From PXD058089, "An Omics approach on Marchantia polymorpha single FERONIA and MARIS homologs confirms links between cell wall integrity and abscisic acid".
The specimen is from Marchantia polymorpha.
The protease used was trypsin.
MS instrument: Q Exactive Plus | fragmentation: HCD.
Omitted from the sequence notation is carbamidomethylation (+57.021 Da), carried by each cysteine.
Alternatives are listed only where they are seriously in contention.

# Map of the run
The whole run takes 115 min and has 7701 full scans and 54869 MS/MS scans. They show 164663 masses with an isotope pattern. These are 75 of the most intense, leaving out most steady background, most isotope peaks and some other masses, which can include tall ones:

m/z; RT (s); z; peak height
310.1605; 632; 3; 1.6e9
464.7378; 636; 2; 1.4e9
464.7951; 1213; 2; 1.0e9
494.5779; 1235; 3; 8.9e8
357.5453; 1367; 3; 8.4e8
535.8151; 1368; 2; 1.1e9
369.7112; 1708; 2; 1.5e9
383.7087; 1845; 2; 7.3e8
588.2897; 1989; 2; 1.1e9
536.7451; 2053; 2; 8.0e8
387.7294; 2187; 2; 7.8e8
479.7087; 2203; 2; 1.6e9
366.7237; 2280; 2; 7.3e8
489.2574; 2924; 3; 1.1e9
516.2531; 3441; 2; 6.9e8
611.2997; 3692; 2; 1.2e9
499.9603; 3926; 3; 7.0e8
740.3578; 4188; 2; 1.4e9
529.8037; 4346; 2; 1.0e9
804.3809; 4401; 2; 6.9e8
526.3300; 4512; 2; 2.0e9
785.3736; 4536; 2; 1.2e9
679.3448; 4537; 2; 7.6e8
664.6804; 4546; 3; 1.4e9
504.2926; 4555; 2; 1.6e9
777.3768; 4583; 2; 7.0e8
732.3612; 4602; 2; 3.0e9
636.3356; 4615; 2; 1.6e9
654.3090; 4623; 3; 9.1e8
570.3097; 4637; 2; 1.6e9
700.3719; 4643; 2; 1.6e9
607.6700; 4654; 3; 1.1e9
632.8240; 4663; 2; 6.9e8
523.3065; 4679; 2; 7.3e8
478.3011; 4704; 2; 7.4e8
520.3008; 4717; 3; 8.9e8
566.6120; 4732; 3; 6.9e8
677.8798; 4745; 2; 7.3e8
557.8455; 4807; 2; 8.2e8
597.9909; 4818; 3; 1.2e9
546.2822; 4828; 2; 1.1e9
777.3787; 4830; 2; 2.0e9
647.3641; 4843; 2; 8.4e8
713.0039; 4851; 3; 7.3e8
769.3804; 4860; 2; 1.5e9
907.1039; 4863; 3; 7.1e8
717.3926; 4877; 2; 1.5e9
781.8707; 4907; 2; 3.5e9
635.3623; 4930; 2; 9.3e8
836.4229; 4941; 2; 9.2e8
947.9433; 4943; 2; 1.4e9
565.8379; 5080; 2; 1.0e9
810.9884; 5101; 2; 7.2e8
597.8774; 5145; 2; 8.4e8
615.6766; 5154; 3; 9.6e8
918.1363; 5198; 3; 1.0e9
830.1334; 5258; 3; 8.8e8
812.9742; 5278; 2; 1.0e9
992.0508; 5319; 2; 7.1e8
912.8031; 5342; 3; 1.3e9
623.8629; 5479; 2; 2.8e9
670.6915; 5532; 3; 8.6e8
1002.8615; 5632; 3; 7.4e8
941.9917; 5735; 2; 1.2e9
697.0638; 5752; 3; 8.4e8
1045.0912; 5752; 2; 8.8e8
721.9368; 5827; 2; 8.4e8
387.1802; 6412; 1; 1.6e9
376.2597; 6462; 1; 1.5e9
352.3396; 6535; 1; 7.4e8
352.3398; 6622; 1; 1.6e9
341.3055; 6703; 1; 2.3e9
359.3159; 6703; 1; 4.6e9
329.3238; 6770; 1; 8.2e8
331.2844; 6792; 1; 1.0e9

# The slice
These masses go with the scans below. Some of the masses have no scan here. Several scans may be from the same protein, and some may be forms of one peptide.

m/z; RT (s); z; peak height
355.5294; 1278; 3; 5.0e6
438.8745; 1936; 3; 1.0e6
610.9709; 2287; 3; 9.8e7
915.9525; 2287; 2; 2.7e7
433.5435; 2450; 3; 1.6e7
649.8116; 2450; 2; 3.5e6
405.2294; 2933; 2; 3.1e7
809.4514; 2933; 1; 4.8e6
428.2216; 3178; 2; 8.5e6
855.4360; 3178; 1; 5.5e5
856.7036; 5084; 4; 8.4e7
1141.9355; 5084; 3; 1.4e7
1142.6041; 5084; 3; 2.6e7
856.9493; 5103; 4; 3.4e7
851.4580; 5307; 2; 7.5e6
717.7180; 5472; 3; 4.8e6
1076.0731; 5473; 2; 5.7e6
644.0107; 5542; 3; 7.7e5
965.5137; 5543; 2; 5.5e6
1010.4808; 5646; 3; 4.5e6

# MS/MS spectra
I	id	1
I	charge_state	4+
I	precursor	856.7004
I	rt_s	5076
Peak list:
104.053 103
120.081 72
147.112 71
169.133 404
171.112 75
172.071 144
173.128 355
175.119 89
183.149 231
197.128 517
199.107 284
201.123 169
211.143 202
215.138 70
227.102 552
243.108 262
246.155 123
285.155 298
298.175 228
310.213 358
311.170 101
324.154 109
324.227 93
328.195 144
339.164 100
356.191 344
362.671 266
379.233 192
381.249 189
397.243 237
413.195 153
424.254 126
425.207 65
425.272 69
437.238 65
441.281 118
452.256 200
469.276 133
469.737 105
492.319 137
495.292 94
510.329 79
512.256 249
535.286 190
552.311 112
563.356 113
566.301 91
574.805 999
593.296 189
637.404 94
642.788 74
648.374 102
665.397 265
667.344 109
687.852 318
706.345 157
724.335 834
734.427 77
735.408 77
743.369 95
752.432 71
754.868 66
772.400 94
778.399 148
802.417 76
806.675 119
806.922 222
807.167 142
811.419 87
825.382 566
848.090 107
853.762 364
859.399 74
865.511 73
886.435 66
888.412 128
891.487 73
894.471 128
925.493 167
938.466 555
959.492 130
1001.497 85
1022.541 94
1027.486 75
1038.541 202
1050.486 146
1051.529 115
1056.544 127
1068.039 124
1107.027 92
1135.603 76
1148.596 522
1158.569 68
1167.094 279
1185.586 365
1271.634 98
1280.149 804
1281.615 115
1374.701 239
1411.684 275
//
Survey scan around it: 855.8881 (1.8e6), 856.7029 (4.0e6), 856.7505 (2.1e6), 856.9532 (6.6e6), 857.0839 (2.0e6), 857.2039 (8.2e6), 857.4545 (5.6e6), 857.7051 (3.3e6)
Marked peaks:
175.119	y1
246.155	y2
512.256	y4
724.335	y6
362.671	y6²⁺
825.382	y7
413.195	y7²⁺
938.466	y8
469.737	y8²⁺
1148.596	y10
574.805	y10²⁺
1374.701	y12
687.852	y12²⁺
1068.039	y19²⁺
1167.094	y21²⁺
778.399	y21³⁺
1280.149	y23²⁺
853.762	y23³⁺
806.675	y30⁴⁺
201.123	b2
298.175	b3
397.243	b4
510.329	b5
752.432	b8
865.511	b9
743.369	y13-H2O²⁺
1271.634	y23-NH3²⁺
379.233	b4-H2O
492.319	b5-H2O
563.356	b6-H2O
735.408	b8-NH3
173.128	a2
169.133	int PV-CO
171.112	int GI
172.071	int NG
183.149	int LP-CO
197.128	int PV
199.107	int PT
211.143	int LP
215.138	int LT
227.102	int PE
243.108	int ANG
285.155	int NGI
310.213	int LPV
324.154	int PEP
324.227	int PIL
356.191	int LANG
381.249	int PVLA
425.272	int PILT
437.238	int IPEP
495.292	int PVLAN
552.311	int PVLANG
806.922	y30⁴⁺ isotope
807.167	y30⁴⁺ 2nd isotope
Call: SLPVLANGIPEPTPIHNAVEPEPILTPDHEAR, probability 99%

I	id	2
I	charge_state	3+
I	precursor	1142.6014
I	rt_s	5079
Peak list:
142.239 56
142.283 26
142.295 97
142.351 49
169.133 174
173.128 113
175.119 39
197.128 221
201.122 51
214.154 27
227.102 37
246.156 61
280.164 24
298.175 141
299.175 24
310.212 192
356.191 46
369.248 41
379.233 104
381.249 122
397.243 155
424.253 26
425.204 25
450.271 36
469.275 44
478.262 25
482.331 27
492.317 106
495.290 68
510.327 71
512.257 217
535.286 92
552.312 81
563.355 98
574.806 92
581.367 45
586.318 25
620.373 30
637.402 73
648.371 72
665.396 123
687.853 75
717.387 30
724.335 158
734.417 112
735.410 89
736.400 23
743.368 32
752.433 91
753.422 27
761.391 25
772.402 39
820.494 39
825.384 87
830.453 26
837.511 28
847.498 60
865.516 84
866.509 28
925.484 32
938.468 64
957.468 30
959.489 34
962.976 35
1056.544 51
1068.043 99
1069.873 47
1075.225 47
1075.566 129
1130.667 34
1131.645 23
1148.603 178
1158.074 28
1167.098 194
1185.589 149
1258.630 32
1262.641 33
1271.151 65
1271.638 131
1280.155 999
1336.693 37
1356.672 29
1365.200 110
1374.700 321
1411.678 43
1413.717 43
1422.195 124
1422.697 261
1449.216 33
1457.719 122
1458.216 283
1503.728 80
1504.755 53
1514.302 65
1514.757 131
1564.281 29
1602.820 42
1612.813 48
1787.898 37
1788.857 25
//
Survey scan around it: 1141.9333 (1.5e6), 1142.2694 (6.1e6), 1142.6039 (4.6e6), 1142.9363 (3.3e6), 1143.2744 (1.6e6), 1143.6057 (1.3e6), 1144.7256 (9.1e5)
Marked peaks:
175.119	y1
246.156	y2
512.257	y4
724.335	y6
825.384	y7
938.468	y8
1148.603	y10
574.806	y10²⁺
1374.700	y12
687.853	y12²⁺
1503.728	y13
1602.820	y14
1787.898	y16
962.976	y17²⁺
1068.043	y19²⁺
1167.098	y21²⁺
1280.155	y23²⁺
1336.693	y24²⁺
1365.200	y25²⁺
1457.719	y27²⁺
1075.225	y30³⁺
201.122	b2
298.175	b3
397.243	b4
510.327	b5
581.367	b6
752.433	b8
865.516	b9
1356.672	y12-H2O
743.368	y13-H2O²⁺
1271.151	y23-H2O²⁺
1271.638	y23-NH3²⁺
1413.717	y26-NH3²⁺
1449.216	y27-NH3²⁺
280.164	b3-H2O
379.233	b4-H2O
492.317	b5-H2O
563.355	b6-H2O
734.417	b8-H2O
735.410	b8-NH3
847.498	b9-H2O
173.128	a2
369.248	a4
482.331	a5
169.133	int PV-CO
197.128	int PV
227.102	int PE
310.212	int LPV
356.191	int LANG
381.249	int PVLA
425.204	int PEPT
495.290	int PVLAN
552.312	int PVLANG
1075.566	y30³⁺ isotope
1458.216	y27²⁺ isotope
Call: SLPVLANGIPEPTPIHNAVEPEPILTPDHEAR selected as M+2, probability 98%

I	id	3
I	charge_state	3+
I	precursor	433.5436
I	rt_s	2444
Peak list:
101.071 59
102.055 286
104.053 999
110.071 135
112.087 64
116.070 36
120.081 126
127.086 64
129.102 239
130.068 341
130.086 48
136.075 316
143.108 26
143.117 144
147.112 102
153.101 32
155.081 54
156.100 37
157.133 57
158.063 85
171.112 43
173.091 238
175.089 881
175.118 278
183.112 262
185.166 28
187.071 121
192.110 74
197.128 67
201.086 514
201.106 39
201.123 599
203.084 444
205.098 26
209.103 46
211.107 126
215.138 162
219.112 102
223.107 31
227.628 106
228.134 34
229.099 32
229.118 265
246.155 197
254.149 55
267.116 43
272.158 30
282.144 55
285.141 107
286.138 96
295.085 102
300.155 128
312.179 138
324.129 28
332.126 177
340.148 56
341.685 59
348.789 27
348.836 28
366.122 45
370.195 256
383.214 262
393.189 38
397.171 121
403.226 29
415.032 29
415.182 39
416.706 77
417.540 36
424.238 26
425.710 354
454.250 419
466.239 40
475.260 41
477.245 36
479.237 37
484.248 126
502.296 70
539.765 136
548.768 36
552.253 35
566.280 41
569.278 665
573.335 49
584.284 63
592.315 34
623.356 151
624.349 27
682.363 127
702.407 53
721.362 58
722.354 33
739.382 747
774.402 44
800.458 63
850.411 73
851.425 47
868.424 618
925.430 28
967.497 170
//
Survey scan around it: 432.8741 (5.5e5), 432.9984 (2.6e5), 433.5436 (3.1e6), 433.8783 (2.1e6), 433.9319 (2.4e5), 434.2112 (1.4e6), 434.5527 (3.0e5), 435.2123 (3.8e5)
Marked peaks:
175.118	y1
246.155	y2
383.214	y3
192.110	y3²⁺
454.250	y4
227.628	y4²⁺
569.278	y5
285.141	y5²⁺
682.363	y6
341.685	y6²⁺
739.382	y7
370.195	y7²⁺
868.424	y8
967.497	y9
484.248	y9²⁺
548.768	y10²⁺
584.284	y11²⁺
203.084	b2
332.126	b3
552.253	y5-NH3
722.354	y7-NH3
850.411	y8-H2O
425.710	y8-H2O²⁺
539.765	y10-H2O²⁺
175.089	a2
143.117	int GL-CO
171.112	int GL
173.091	int AE-CO
187.071	int EG
201.086	int AE
201.123	int EV-CO
209.103	int AH
211.107	int EV-H2O
229.118	int EV
282.144	int AEV-H2O
286.138	int VEG
300.155	int AEV
324.129	int DAH
415.182	int EVEG
102.055	E immonium
104.053	M immonium
110.071	H immonium
112.087	R-NH3 immonium
Call: MAEVEGLDAHAR, probability 99%

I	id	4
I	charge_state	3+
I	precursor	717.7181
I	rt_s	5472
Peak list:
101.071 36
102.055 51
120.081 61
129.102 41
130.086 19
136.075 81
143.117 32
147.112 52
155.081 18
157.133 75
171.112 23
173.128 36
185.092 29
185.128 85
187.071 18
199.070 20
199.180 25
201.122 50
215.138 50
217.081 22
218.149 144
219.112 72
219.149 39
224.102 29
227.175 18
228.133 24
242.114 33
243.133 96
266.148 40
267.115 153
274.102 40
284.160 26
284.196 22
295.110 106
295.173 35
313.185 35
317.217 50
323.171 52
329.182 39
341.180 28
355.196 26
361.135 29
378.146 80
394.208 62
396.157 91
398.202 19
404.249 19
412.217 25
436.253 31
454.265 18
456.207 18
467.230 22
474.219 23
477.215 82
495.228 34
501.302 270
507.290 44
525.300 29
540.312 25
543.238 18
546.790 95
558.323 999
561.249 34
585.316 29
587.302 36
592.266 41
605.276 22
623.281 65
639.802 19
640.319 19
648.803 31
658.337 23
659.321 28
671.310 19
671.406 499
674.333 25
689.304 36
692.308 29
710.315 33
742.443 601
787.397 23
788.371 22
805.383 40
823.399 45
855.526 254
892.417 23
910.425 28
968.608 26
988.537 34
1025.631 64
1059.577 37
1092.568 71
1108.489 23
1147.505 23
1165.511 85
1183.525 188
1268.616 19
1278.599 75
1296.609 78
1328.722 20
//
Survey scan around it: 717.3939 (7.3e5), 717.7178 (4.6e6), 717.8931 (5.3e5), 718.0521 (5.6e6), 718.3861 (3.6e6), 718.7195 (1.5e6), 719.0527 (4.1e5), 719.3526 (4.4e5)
Marked peaks:
147.112	y1
218.149	y2
317.217	y3
404.249	y4
501.302	y5
558.323	y6
671.406	y7
742.443	y8
855.526	y9
968.608	y10
1025.631	y11
295.110	b2
396.157	b3
495.228	b4
623.281	b5
710.315	b6
823.399	b7
910.425	b8
1183.525	b11
1296.609	b12
129.102	y1-H2O
130.086	y1-NH3
201.122	y2-NH3
540.312	y6-H2O
378.146	b3-H2O
477.215	b4-H2O
605.276	b5-H2O
692.308	b6-H2O
805.383	b7-H2O
892.417	b8-H2O
1108.489	b10-H2O
1165.511	b11-H2O
1278.599	b12-H2O
267.115	a2
467.230	a4
1268.616	a12
143.117	int GL-CO
155.081	int GP
157.133	int LA-CO
171.112	int GL
185.092	int PS
185.128	int LA
187.071	int EG
199.070	int SE-H2O
199.180	int LL-CO
217.081	int SE
224.102	int GPS-H2O
227.175	int LL
228.133	int VQ
242.114	int GPS
266.148	int PSV-H2O
274.102	int SEG
284.160	int PSV
284.196	int GLL
329.182	int TVQ
341.180	int GPSV
355.196	int LGPS
361.135	int SSEG
101.071	Q immonium
102.055	E immonium
136.075	Y immonium
Call: YMTVQSLSSEGLLALGPSVAK, probability 99%

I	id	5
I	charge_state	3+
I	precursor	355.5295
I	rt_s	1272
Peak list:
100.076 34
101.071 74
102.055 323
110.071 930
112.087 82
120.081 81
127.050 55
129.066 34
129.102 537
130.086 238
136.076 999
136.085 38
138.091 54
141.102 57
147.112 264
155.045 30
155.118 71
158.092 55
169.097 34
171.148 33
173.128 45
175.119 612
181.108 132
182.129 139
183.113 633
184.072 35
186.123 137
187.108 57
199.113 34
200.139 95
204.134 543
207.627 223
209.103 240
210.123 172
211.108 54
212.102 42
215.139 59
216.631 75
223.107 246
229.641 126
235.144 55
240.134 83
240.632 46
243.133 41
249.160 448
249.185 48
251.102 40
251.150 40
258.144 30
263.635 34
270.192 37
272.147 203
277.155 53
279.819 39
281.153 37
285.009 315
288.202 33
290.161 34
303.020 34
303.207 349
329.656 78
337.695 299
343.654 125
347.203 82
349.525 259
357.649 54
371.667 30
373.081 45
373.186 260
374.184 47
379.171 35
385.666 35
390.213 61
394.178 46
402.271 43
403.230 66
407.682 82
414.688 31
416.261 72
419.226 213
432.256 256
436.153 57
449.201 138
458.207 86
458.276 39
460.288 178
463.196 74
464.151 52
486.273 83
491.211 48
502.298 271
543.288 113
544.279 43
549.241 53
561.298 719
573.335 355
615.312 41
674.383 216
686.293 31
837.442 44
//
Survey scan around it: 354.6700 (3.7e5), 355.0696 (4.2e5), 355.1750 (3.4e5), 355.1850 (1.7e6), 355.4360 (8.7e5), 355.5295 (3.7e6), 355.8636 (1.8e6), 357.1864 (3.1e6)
Marked peaks:
175.119	y1
432.256	y3
216.631	y3²⁺
561.298	y4
281.153	y4²⁺
674.383	y5
337.695	y5²⁺
837.442	y6
419.226	y6²⁺
279.819	y6³⁺
158.092	y1-NH3
207.627	y3-H2O²⁺
543.288	y4-H2O
272.147	y4-H2O²⁺
210.123	b2-H2O
211.108	b2-NH3
373.186	b3-H2O
486.273	b4-H2O
615.312	b5-H2O
101.071	a1
200.139	a2
349.525	prec-H2O³⁺
102.055	E immonium
112.087	R-NH3 immonium
136.076	Y immonium
Call: QVYIEEKR, probability 99%

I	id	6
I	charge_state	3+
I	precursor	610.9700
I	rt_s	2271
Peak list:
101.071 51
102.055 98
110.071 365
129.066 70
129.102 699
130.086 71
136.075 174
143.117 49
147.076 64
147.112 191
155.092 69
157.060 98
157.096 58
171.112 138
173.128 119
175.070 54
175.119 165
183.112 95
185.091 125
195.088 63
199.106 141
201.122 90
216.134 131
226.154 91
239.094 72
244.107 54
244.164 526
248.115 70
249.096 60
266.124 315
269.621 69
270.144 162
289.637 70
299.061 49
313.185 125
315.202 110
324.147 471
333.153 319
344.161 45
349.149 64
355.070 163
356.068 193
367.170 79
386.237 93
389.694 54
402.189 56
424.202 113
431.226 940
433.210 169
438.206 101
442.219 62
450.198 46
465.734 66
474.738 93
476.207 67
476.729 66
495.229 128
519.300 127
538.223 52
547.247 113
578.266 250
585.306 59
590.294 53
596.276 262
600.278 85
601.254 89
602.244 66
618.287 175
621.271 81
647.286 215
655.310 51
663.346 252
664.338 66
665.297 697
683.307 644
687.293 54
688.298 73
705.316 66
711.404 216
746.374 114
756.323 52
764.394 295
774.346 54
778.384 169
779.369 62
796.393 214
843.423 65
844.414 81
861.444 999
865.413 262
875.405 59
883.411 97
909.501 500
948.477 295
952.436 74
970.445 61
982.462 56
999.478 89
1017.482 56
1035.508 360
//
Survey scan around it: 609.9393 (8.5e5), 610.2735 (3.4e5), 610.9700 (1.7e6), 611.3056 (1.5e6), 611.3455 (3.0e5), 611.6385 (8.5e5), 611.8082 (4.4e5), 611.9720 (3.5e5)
Marked peaks:
147.112	y1
244.164	y2
315.202	y3
386.237	y4
663.346	y6
764.394	y7
861.444	y8
431.226	y8²⁺
948.477	y9
474.738	y9²⁺
1035.508	y10
266.124	b2
367.170	b3
438.206	b4
495.229	b5
248.115	b5²⁺
596.276	b6
683.307	b7
796.393	b8
883.411	b9
442.219	b9²⁺
970.445	b10
129.102	y1-H2O
130.086	y1-NH3
226.154	y2-H2O
746.374	y7-H2O
843.423	y8-H2O
844.414	y8-NH3
465.734	y9-H2O²⁺
1017.482	y10-H2O
249.096	b2-NH3
578.266	b6-H2O
289.637	b6-H2O²⁺
665.297	b7-H2O
333.153	b7-H2O²⁺
778.384	b8-H2O
779.369	b8-NH3
389.694	b8-H2O²⁺
865.413	b9-H2O
433.210	b9-H2O²⁺
952.436	b10-H2O
476.729	b10-H2O²⁺
655.310	a7
129.066	int AG
147.076	int SS-CO
157.060	int SS-H2O
157.096	int SP-CO
171.112	int PT-CO
173.128	int SL-CO
175.070	int SS
183.112	int SL-H2O
185.091	int SP
199.106	int PT
201.122	int SL
349.149	int YNA
450.198	int TYNA
547.247	int PTYNA
618.287	int PTYNAA
101.071	Q immonium
110.071	H immonium
136.075	Y immonium
Call: HQTAGTSLSSPTYNAAPK, probability 99%

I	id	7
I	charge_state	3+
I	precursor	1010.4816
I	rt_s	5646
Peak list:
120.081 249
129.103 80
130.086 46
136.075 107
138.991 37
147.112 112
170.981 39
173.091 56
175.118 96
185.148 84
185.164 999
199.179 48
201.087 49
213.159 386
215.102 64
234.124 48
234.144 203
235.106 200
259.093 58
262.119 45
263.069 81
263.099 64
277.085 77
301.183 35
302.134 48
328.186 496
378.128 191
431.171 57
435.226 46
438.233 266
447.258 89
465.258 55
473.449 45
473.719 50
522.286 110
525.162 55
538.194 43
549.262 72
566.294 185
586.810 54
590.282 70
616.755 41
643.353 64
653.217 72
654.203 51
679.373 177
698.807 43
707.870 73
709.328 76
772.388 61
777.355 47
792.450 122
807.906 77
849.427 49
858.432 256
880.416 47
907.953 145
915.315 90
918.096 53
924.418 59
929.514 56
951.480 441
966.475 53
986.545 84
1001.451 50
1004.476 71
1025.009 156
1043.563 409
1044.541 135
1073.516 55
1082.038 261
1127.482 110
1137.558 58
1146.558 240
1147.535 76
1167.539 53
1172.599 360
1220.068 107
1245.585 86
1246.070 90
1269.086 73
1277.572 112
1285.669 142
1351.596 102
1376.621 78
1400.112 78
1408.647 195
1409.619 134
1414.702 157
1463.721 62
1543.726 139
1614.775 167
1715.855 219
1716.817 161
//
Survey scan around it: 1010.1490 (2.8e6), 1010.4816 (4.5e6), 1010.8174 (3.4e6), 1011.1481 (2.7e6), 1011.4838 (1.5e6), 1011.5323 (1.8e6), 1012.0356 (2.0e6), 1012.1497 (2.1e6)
Marked peaks:
147.112	y1
234.144	y2
438.233	y4
566.294	y5
679.373	y6
792.450	y7
929.514	y8
465.258	y8²⁺
986.545	y9
1043.563	y10
522.286	y10²⁺
1172.599	y11
586.810	y11²⁺
1285.669	y12
643.353	y12²⁺
707.870	y13²⁺
772.388	y14²⁺
807.906	y15²⁺
1715.855	y16
858.432	y16²⁺
907.953	y17²⁺
951.480	y18²⁺
1025.009	y19²⁺
1082.038	y20²⁺
1146.558	y21²⁺
1220.068	y22²⁺
1277.572	y23²⁺
1408.647	y25²⁺
213.159	b2
328.186	b3
590.282	b5
1127.482	b9
129.103	y1-H2O
130.086	y1-NH3
549.262	y5-NH3
849.427	y16-H2O²⁺
1073.516	y20-NH3²⁺
1137.558	y21-H2O²⁺
1245.585	y23-CH4SO²⁺
1269.086	y23-NH3²⁺
1400.112	y25-NH3²⁺
185.164	a2
1004.476	prec-NH3³⁺
173.091	int TA
201.087	int AE
215.102	int VD
234.124	int NF-CO
235.106	int FS
259.093	int EE
262.119	int NF
263.069	int DM[Oxidation]
263.099	int DF
277.085	int M[Oxidation]E
302.134	int TAE
378.128	int DFD
525.162	int DFDM[Oxidation]
538.194	int M[Oxidation]ENF
120.081	F immonium
Call: IVDFDM[Oxidation]ENFSVTAEEIEGGHLLQGFSK selected as M+1, probability 99%

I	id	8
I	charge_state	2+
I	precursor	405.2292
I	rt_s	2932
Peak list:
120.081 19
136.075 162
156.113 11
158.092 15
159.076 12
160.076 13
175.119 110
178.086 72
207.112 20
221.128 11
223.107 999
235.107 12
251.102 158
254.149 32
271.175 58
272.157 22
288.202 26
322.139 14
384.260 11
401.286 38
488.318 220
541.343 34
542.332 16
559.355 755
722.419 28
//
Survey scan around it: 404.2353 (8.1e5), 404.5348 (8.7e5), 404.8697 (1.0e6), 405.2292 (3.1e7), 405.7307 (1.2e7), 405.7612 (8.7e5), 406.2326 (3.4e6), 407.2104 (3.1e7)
Marked peaks:
175.119	y1
288.202	y2
401.286	y3
488.318	y4
559.355	y5
722.419	y6
251.102	b2
322.139	b3
158.092	y1-NH3
271.175	y2-NH3
384.260	y3-NH3
541.343	y5-H2O
542.332	y5-NH3
223.107	a2
159.076	int AS
207.112	int YA-CO
235.107	int YA
136.075	Y immonium
Call: SYASILR, probability 99%

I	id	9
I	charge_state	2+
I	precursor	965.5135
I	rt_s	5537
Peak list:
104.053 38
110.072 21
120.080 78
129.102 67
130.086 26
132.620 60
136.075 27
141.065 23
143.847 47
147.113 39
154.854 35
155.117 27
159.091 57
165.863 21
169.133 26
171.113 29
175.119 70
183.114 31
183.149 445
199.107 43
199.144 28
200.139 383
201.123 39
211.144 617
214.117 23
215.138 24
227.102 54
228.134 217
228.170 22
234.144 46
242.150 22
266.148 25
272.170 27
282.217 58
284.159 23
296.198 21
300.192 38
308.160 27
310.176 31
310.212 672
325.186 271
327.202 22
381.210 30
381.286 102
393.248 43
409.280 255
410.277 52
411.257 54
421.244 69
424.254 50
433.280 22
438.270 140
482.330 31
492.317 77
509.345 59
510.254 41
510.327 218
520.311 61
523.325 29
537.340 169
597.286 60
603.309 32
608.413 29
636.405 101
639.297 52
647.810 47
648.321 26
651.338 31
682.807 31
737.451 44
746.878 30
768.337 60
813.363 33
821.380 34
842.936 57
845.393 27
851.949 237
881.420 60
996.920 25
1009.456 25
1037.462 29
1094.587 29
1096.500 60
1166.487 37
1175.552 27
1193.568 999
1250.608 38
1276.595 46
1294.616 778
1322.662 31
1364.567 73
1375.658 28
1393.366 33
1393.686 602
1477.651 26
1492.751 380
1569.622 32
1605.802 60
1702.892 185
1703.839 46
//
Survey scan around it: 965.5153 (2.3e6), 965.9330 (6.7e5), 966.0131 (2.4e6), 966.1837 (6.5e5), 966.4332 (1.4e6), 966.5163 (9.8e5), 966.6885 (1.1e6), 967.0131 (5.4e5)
Marked peaks:
147.113	y1
234.144	y2
381.210	y3
510.254	y4
639.297	y5
768.337	y6
881.420	y7
1096.500	y9
1193.568	y10
597.286	y10²⁺
1294.616	y11
647.810	y11²⁺
1393.686	y12
1492.751	y13
746.878	y13²⁺
1702.892	y15
851.949	y15²⁺
228.134	b2
325.186	b3
438.270	b4
537.340	b5
636.405	b6
737.451	b7
129.102	y1-H2O
130.086	y1-NH3
1175.552	y10-H2O
1276.595	y11-H2O
1375.658	y12-H2O
842.936	y15-H2O²⁺
308.160	b3-NH3
421.244	b4-NH3
520.311	b5-NH3
200.139	a2
410.277	a4
509.345	a5
608.413	a6
171.113	int TP-CO
183.114	int VT-H2O
183.149	int LP-CO
199.107	int TP
199.144	int VV
201.123	int VT
211.144	int LP
242.150	int QL
300.192	int VVT
310.212	int PIV
409.280	int PIVV
510.327	int PIVVT
120.080	F immonium
Call: NLPIVVTPSQLEEEFSK, probability 99%

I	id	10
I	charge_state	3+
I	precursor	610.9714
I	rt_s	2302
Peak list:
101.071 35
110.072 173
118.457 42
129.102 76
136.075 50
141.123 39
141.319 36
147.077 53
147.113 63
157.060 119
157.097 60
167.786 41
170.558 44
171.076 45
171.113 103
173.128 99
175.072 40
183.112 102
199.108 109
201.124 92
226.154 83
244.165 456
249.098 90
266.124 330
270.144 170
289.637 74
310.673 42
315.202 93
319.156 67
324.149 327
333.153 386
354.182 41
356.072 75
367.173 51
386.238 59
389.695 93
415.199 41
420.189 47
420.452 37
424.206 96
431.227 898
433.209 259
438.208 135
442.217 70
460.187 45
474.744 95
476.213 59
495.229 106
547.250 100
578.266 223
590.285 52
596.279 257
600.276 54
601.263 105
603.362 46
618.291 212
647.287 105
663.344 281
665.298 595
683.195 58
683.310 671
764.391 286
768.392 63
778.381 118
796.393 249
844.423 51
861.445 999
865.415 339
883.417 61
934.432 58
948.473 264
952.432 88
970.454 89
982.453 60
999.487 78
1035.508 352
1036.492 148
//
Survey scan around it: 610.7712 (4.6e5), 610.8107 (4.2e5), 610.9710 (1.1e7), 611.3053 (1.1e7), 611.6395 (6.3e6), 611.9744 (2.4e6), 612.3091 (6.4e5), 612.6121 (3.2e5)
The same precursor as scan 6. The peaks in common include that scan's y4, y6, y7, y8, y8²⁺, y9, y9²⁺ and y10.
Marked peaks:
147.113	y1
244.165	y2
315.202	y3
386.238	y4
663.344	y6
764.391	y7
861.445	y8
431.227	y8²⁺
948.473	y9
474.744	y9²⁺
1035.508	y10
266.124	b2
367.173	b3
438.208	b4
495.229	b5
596.279	b6
683.310	b7
796.393	b8
883.417	b9
442.217	b9²⁺
970.454	b10
129.102	y1-H2O
226.154	y2-H2O
844.423	y8-NH3
249.098	b2-NH3
578.266	b6-H2O
289.637	b6-H2O²⁺
665.298	b7-H2O
333.153	b7-H2O²⁺
778.381	b8-H2O
389.695	b8-H2O²⁺
865.415	b9-H2O
433.209	b9-H2O²⁺
147.077	int SS-CO
157.060	int SS-H2O
171.113	int PT-CO
173.128	int SL-CO
175.072	int SS
183.112	int SL-H2O
199.108	int PT
201.124	int SL
420.189	int YNAA
476.213	int PTYN
547.250	int PTYNA
618.291	int PTYNAA
101.071	Q immonium
110.072	H immonium
136.075	Y immonium
Call: HQTAGTSLSSPTYNAAPK, probability 99%

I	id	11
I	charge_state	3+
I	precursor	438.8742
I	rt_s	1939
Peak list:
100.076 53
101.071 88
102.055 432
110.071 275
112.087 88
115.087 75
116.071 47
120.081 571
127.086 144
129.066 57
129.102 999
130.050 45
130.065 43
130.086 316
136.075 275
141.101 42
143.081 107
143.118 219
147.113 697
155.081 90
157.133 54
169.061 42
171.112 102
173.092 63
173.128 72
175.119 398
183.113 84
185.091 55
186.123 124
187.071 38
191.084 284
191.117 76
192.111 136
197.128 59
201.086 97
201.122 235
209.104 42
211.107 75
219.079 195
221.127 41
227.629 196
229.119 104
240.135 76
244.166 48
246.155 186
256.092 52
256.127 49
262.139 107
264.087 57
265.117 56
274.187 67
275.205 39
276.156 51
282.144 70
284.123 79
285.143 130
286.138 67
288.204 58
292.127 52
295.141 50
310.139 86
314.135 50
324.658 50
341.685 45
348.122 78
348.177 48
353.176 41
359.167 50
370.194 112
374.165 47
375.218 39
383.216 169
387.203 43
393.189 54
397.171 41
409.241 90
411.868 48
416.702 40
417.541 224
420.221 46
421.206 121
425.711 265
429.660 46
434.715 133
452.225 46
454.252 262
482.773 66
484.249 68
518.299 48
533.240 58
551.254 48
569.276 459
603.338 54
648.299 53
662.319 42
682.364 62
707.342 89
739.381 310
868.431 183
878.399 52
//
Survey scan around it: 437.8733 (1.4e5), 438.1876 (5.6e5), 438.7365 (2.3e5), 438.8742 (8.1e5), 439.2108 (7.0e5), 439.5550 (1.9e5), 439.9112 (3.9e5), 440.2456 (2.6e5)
Relative to scan 3, this peptide measures about 15.99 Da heavier. Recurring here: that scan's y5, y5²⁺, y6, y6²⁺, y7, y7²⁺, y8 and y9²⁺. Shifted by that mass: scan 3's b2 to 219.079, b3 to 348.122.
Marked peaks:
175.119	y1
246.155	y2
383.216	y3
192.111	y3²⁺
454.252	y4
227.629	y4²⁺
569.276	y5
285.143	y5²⁺
682.364	y6
341.685	y6²⁺
739.381	y7
370.194	y7²⁺
868.431	y8
434.715	y8²⁺
484.249	y9²⁺
219.079	b2
348.122	b3
425.711	y8-H2O²⁺
155.081	b2-CH4SO
284.123	b3-CH4SO
191.084	a2
417.541	prec-CH4SO³⁺
286.138	int VEG
102.055	E immonium
110.071	H immonium
112.087	R-NH3 immonium
Call: M[Oxidation]AEVEGLDAHAR, probability 99%

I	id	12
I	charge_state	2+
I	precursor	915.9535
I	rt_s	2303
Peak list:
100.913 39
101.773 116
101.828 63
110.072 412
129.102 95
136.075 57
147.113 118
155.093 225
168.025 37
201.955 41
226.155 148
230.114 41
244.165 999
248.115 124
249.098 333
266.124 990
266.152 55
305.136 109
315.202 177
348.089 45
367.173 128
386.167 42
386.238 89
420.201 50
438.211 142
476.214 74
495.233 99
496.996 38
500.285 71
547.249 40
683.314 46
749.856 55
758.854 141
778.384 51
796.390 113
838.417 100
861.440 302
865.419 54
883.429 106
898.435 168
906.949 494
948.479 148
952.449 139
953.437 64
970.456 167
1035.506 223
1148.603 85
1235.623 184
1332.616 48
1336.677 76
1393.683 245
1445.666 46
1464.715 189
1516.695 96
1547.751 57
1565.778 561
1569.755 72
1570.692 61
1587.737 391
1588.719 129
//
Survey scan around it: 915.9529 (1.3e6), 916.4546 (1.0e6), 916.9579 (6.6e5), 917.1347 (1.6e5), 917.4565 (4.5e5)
The same neutral mass as scan 10, in a different charge state and at about the same time. The peaks in common include scan 10's b10, y1, y2, y3, y4, y8, y9 and y10.
Marked peaks:
147.113	y1
244.165	y2
315.202	y3
386.238	y4
500.285	y5
861.440	y8
948.479	y9
1035.506	y10
1148.603	y11
1235.623	y12
1336.677	y13
1393.683	y14
1464.715	y15
1565.778	y16
266.124	b2
367.173	b3
438.211	b4
495.233	b5
683.314	b7
796.390	b8
883.429	b9
970.456	b10
1445.666	b14
1516.695	b15
758.854	b15²⁺
1587.737	b16
129.102	y1-H2O
226.155	y2-H2O
1547.751	y16-H2O
838.417	y17-H2O²⁺
248.115	b2-H2O
249.098	b2-NH3
420.201	b4-H2O
778.384	b8-H2O
865.419	b9-H2O
952.449	b10-H2O
953.437	b10-NH3
749.856	b15-H2O²⁺
1570.692	b16-NH3
906.949	prec-H2O²⁺
230.114	int QT
476.214	int PTYN
547.249	int PTYNA
110.072	H immonium
136.075	Y immonium
Call: HQTAGTSLSSPTYNAAPK, probability 99%

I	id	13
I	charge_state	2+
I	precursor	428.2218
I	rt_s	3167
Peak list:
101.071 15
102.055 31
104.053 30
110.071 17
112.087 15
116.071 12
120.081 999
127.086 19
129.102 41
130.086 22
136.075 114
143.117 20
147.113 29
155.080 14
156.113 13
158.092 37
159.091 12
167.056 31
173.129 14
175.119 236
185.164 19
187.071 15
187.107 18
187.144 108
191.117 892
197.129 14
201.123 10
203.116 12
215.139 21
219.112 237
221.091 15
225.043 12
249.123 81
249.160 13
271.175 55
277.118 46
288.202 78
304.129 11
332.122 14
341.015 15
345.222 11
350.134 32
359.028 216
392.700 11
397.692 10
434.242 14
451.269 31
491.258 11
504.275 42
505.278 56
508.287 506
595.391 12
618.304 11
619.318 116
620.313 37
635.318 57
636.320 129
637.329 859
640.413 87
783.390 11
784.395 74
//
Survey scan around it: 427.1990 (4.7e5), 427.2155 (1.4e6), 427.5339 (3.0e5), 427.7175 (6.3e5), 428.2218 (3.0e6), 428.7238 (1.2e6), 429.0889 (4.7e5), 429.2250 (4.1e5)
Marked peaks:
175.119	y1
288.202	y2
451.269	y3
508.287	y4
637.329	y5
784.395	y6
392.700	y6²⁺
219.112	b2
158.092	y1-NH3
271.175	y2-NH3
434.242	y3-NH3
491.258	y4-NH3
619.318	y5-H2O
191.117	a2
187.071	int EG
221.091	int GY
249.123	int FE-CO
277.118	int FE
332.122	int EGY-H2O
350.134	int EGY
102.055	E immonium
112.087	R-NH3 immonium
120.081	F immonium
136.075	Y immonium
Call: AFEGYLR, probability 99%

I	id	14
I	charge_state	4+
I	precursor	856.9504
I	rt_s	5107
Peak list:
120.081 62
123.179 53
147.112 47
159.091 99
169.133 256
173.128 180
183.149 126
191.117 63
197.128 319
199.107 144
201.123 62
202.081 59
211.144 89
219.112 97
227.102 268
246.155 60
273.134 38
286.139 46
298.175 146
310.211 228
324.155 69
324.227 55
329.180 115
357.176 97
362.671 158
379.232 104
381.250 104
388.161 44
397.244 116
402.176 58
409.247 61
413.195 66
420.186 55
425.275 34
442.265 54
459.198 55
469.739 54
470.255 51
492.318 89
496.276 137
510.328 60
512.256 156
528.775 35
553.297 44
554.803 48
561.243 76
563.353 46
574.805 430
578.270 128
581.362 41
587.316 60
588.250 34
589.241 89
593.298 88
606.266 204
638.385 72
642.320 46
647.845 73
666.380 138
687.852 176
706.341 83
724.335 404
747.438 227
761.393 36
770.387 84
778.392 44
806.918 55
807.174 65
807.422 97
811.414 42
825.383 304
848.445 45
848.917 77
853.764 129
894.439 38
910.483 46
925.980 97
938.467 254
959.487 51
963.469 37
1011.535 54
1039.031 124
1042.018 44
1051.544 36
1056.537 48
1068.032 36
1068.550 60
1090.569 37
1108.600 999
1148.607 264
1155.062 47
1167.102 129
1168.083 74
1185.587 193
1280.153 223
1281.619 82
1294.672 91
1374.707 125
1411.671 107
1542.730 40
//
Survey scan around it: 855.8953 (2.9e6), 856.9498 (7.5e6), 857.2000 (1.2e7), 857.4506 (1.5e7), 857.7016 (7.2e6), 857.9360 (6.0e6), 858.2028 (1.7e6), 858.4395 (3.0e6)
Compared with scan 1, this peptide measures about 1.00 Da heavier. Shared peaks include scan 1's y10²⁺, y12, y12²⁺, y19²⁺, y21²⁺, y21³⁺, y23²⁺ and y23³⁺. Moved by the same mass, divided by the ion's charge: that scan's y30⁴⁺ to 806.918.
Marked peaks:
246.155	y2
512.256	y4
724.335	y6
362.671	y6²⁺
825.383	y7
413.195	y7²⁺
938.467	y8
469.739	y8²⁺
1051.544	y9
1148.607	y10
574.805	y10²⁺
1374.707	y12
687.852	y12²⁺
894.439	y16²⁺
642.320	y17³⁺
1068.032	y19²⁺
1167.102	y21²⁺
778.392	y21³⁺
1280.153	y23²⁺
853.764	y23³⁺
806.918	y30⁴⁺
201.123	b2
298.175	b3
397.244	b4
510.328	b5
581.362	b6
379.232	b4-H2O
492.318	b5-H2O
563.353	b6-H2O
173.128	a2
286.139	int N[Deamidated]GI
310.211	int LPV
324.155	int PEP
324.227	int PIL
357.176	int LAN[Deamidated]G
381.250	int PVLA
425.275	int PILT
496.276	int PVLAN[Deamidated]
553.297	int PVLAN[Deamidated]G
807.174	y30⁴⁺ isotope
807.422	y30⁴⁺ 2nd isotope
Call: SLPVLAN[Deamidated]GIPEPTPIHNAVEPEPILTPDHEAR, probability 80%; or SLPVLANGIPEPTPIHNAVEPEPILTPDHEAR selected as M+1, probability 5%
A deamidated peptide is hard to tell from a heavier isotope of the unmodified one.

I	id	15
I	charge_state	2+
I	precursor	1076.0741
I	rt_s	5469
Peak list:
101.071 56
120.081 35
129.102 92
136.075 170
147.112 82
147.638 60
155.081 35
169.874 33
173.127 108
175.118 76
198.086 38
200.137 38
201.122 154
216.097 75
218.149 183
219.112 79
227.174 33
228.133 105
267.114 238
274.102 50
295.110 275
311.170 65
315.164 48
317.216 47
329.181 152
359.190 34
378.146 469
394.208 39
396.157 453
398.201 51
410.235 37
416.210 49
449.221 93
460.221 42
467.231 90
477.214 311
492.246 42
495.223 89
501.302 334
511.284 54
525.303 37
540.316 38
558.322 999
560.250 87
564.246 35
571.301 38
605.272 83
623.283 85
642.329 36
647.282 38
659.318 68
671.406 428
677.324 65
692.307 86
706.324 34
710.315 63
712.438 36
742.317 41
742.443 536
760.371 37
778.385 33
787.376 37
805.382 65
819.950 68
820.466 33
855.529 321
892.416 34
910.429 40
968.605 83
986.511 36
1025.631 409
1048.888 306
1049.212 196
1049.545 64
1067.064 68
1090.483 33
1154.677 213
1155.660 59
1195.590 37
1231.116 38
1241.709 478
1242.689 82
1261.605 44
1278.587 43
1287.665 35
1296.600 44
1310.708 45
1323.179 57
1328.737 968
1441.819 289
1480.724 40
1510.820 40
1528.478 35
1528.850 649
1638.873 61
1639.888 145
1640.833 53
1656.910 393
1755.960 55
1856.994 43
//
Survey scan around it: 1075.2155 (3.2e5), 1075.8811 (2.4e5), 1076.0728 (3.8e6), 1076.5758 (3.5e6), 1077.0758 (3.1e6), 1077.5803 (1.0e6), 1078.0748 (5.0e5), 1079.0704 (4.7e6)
The same neutral mass as scan 4, in a different charge state and at about the same time. Recurring here: that scan's y3, y5, y6, y7, y8, y9, y10 and y11.
Marked peaks:
147.112	y1
218.149	y2
317.216	y3
501.302	y5
558.322	y6
671.406	y7
742.443	y8
855.529	y9
968.605	y10
1025.631	y11
1154.677	y12
1241.709	y13
1328.737	y14
1441.819	y15
1528.850	y16
1656.910	y17
295.110	b2
396.157	b3
495.223	b4
623.283	b5
710.315	b6
910.429	b8
1296.600	b12
1480.724	b14
129.102	y1-H2O
200.137	y2-H2O
201.122	y2-NH3
540.316	y6-H2O
1639.888	y17-NH3
819.950	y17-H2O²⁺
378.146	b3-H2O
477.214	b4-H2O
605.272	b5-H2O
692.307	b6-H2O
805.382	b7-H2O
892.416	b8-H2O
1278.587	b12-H2O
267.114	a2
467.231	a4
1067.064	prec-H2O²⁺
155.081	int GP
198.086	int QS-H2O
216.097	int QS
227.174	int LL
228.133	int VQ
274.102	int SEG
311.170	int TVQ-H2O
315.164	int VQS
329.181	int TVQ
416.210	int TVQS
460.221	int MTVQ
101.071	Q immonium
136.075	Y immonium
Call: YMTVQSLSSEGLLALGPSVAK, probability 99%

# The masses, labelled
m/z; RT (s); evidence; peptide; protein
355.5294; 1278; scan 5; QVYIEEKR; NTF2 domain-containing protein (A0A176WNK1)
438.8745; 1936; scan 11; M[Oxidation]AEVEGLDAHAR; histidinol dehydrogenase (A0A176VQ93)
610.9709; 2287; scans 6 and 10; HQTAGTSLSSPTYNAAPK; NTF2 domain-containing protein (A0A176WNK1)
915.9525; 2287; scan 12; HQTAGTSLSSPTYNAAPK; NTF2 domain-containing protein (A0A176WNK1)
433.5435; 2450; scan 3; MAEVEGLDAHAR; histidinol dehydrogenase (A0A176VQ93)
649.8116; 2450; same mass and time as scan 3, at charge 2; MAEVEGLDAHAR; histidinol dehydrogenase (A0A176VQ93)
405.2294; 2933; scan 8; SYASILR; NTF2 domain-containing protein (A0A176WNK1)
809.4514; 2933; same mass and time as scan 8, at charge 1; SYASILR; NTF2 domain-containing protein (A0A176WNK1)
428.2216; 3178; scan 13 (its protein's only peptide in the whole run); AFEGYLR; Bet v I/Major latex protein domain-containing protein (A0A176W055) (rests on one peptide)
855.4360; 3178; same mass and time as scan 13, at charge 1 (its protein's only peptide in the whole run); AFEGYLR; Bet v I/Major latex protein domain-containing protein (A0A176W055) (rests on one peptide)
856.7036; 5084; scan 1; SLPVLANGIPEPTPIHNAVEPEPILTPDHEAR; NTF2 domain-containing protein (A0A176WNK1)
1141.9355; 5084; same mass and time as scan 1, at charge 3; SLPVLANGIPEPTPIHNAVEPEPILTPDHEAR; NTF2 domain-containing protein (A0A176WNK1)
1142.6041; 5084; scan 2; SLPVLANGIPEPTPIHNAVEPEPILTPDHEAR selected as M+2; NTF2 domain-containing protein (A0A176WNK1)
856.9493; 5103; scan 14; SLPVLAN[Deamidated]GIPEPTPIHNAVEPEPILTPDHEAR (uncertain); NTF2 domain-containing protein (A0A176WNK1)
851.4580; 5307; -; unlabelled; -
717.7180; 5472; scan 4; YMTVQSLSSEGLLALGPSVAK; histidinol dehydrogenase (A0A176VQ93)
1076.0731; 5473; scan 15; YMTVQSLSSEGLLALGPSVAK; histidinol dehydrogenase (A0A176VQ93)
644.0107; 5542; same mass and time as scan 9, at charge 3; NLPIVVTPSQLEEEFSK; NTF2 domain-containing protein (A0A176WNK1)
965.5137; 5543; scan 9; NLPIVVTPSQLEEEFSK; NTF2 domain-containing protein (A0A176WNK1)
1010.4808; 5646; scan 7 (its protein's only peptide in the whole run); IVDFDM[Oxidation]ENFSVTAEEIEGGHLLQGFSK selected as M+1; Bet v I/Major latex protein domain-containing protein (A0A176W055) (rests on one peptide)

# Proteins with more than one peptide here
- Scans 1, 2, 5, 6, 8, 9, 10, 12 and 14: 5 peptides of NTF2 domain-containing protein (AXG93_1593s1500, A0A176WNK1). These scans cover residues 146-177, 251-275, 323-339 and 385-392 of its 523 residues.
- Scans 3, 4, 11 and 15: 2 peptides of histidinol dehydrogenase (AXG93_1175s1450, A0A176VQ93). These scans cover residues 625-657 of its 670 residues.
- Scans 7 and 13: 2 peptides of Bet v I/Major latex protein domain-containing protein (AXG93_815s1110, A0A176W055). These scans cover residues 70-96 and 140-146 of its 149 residues.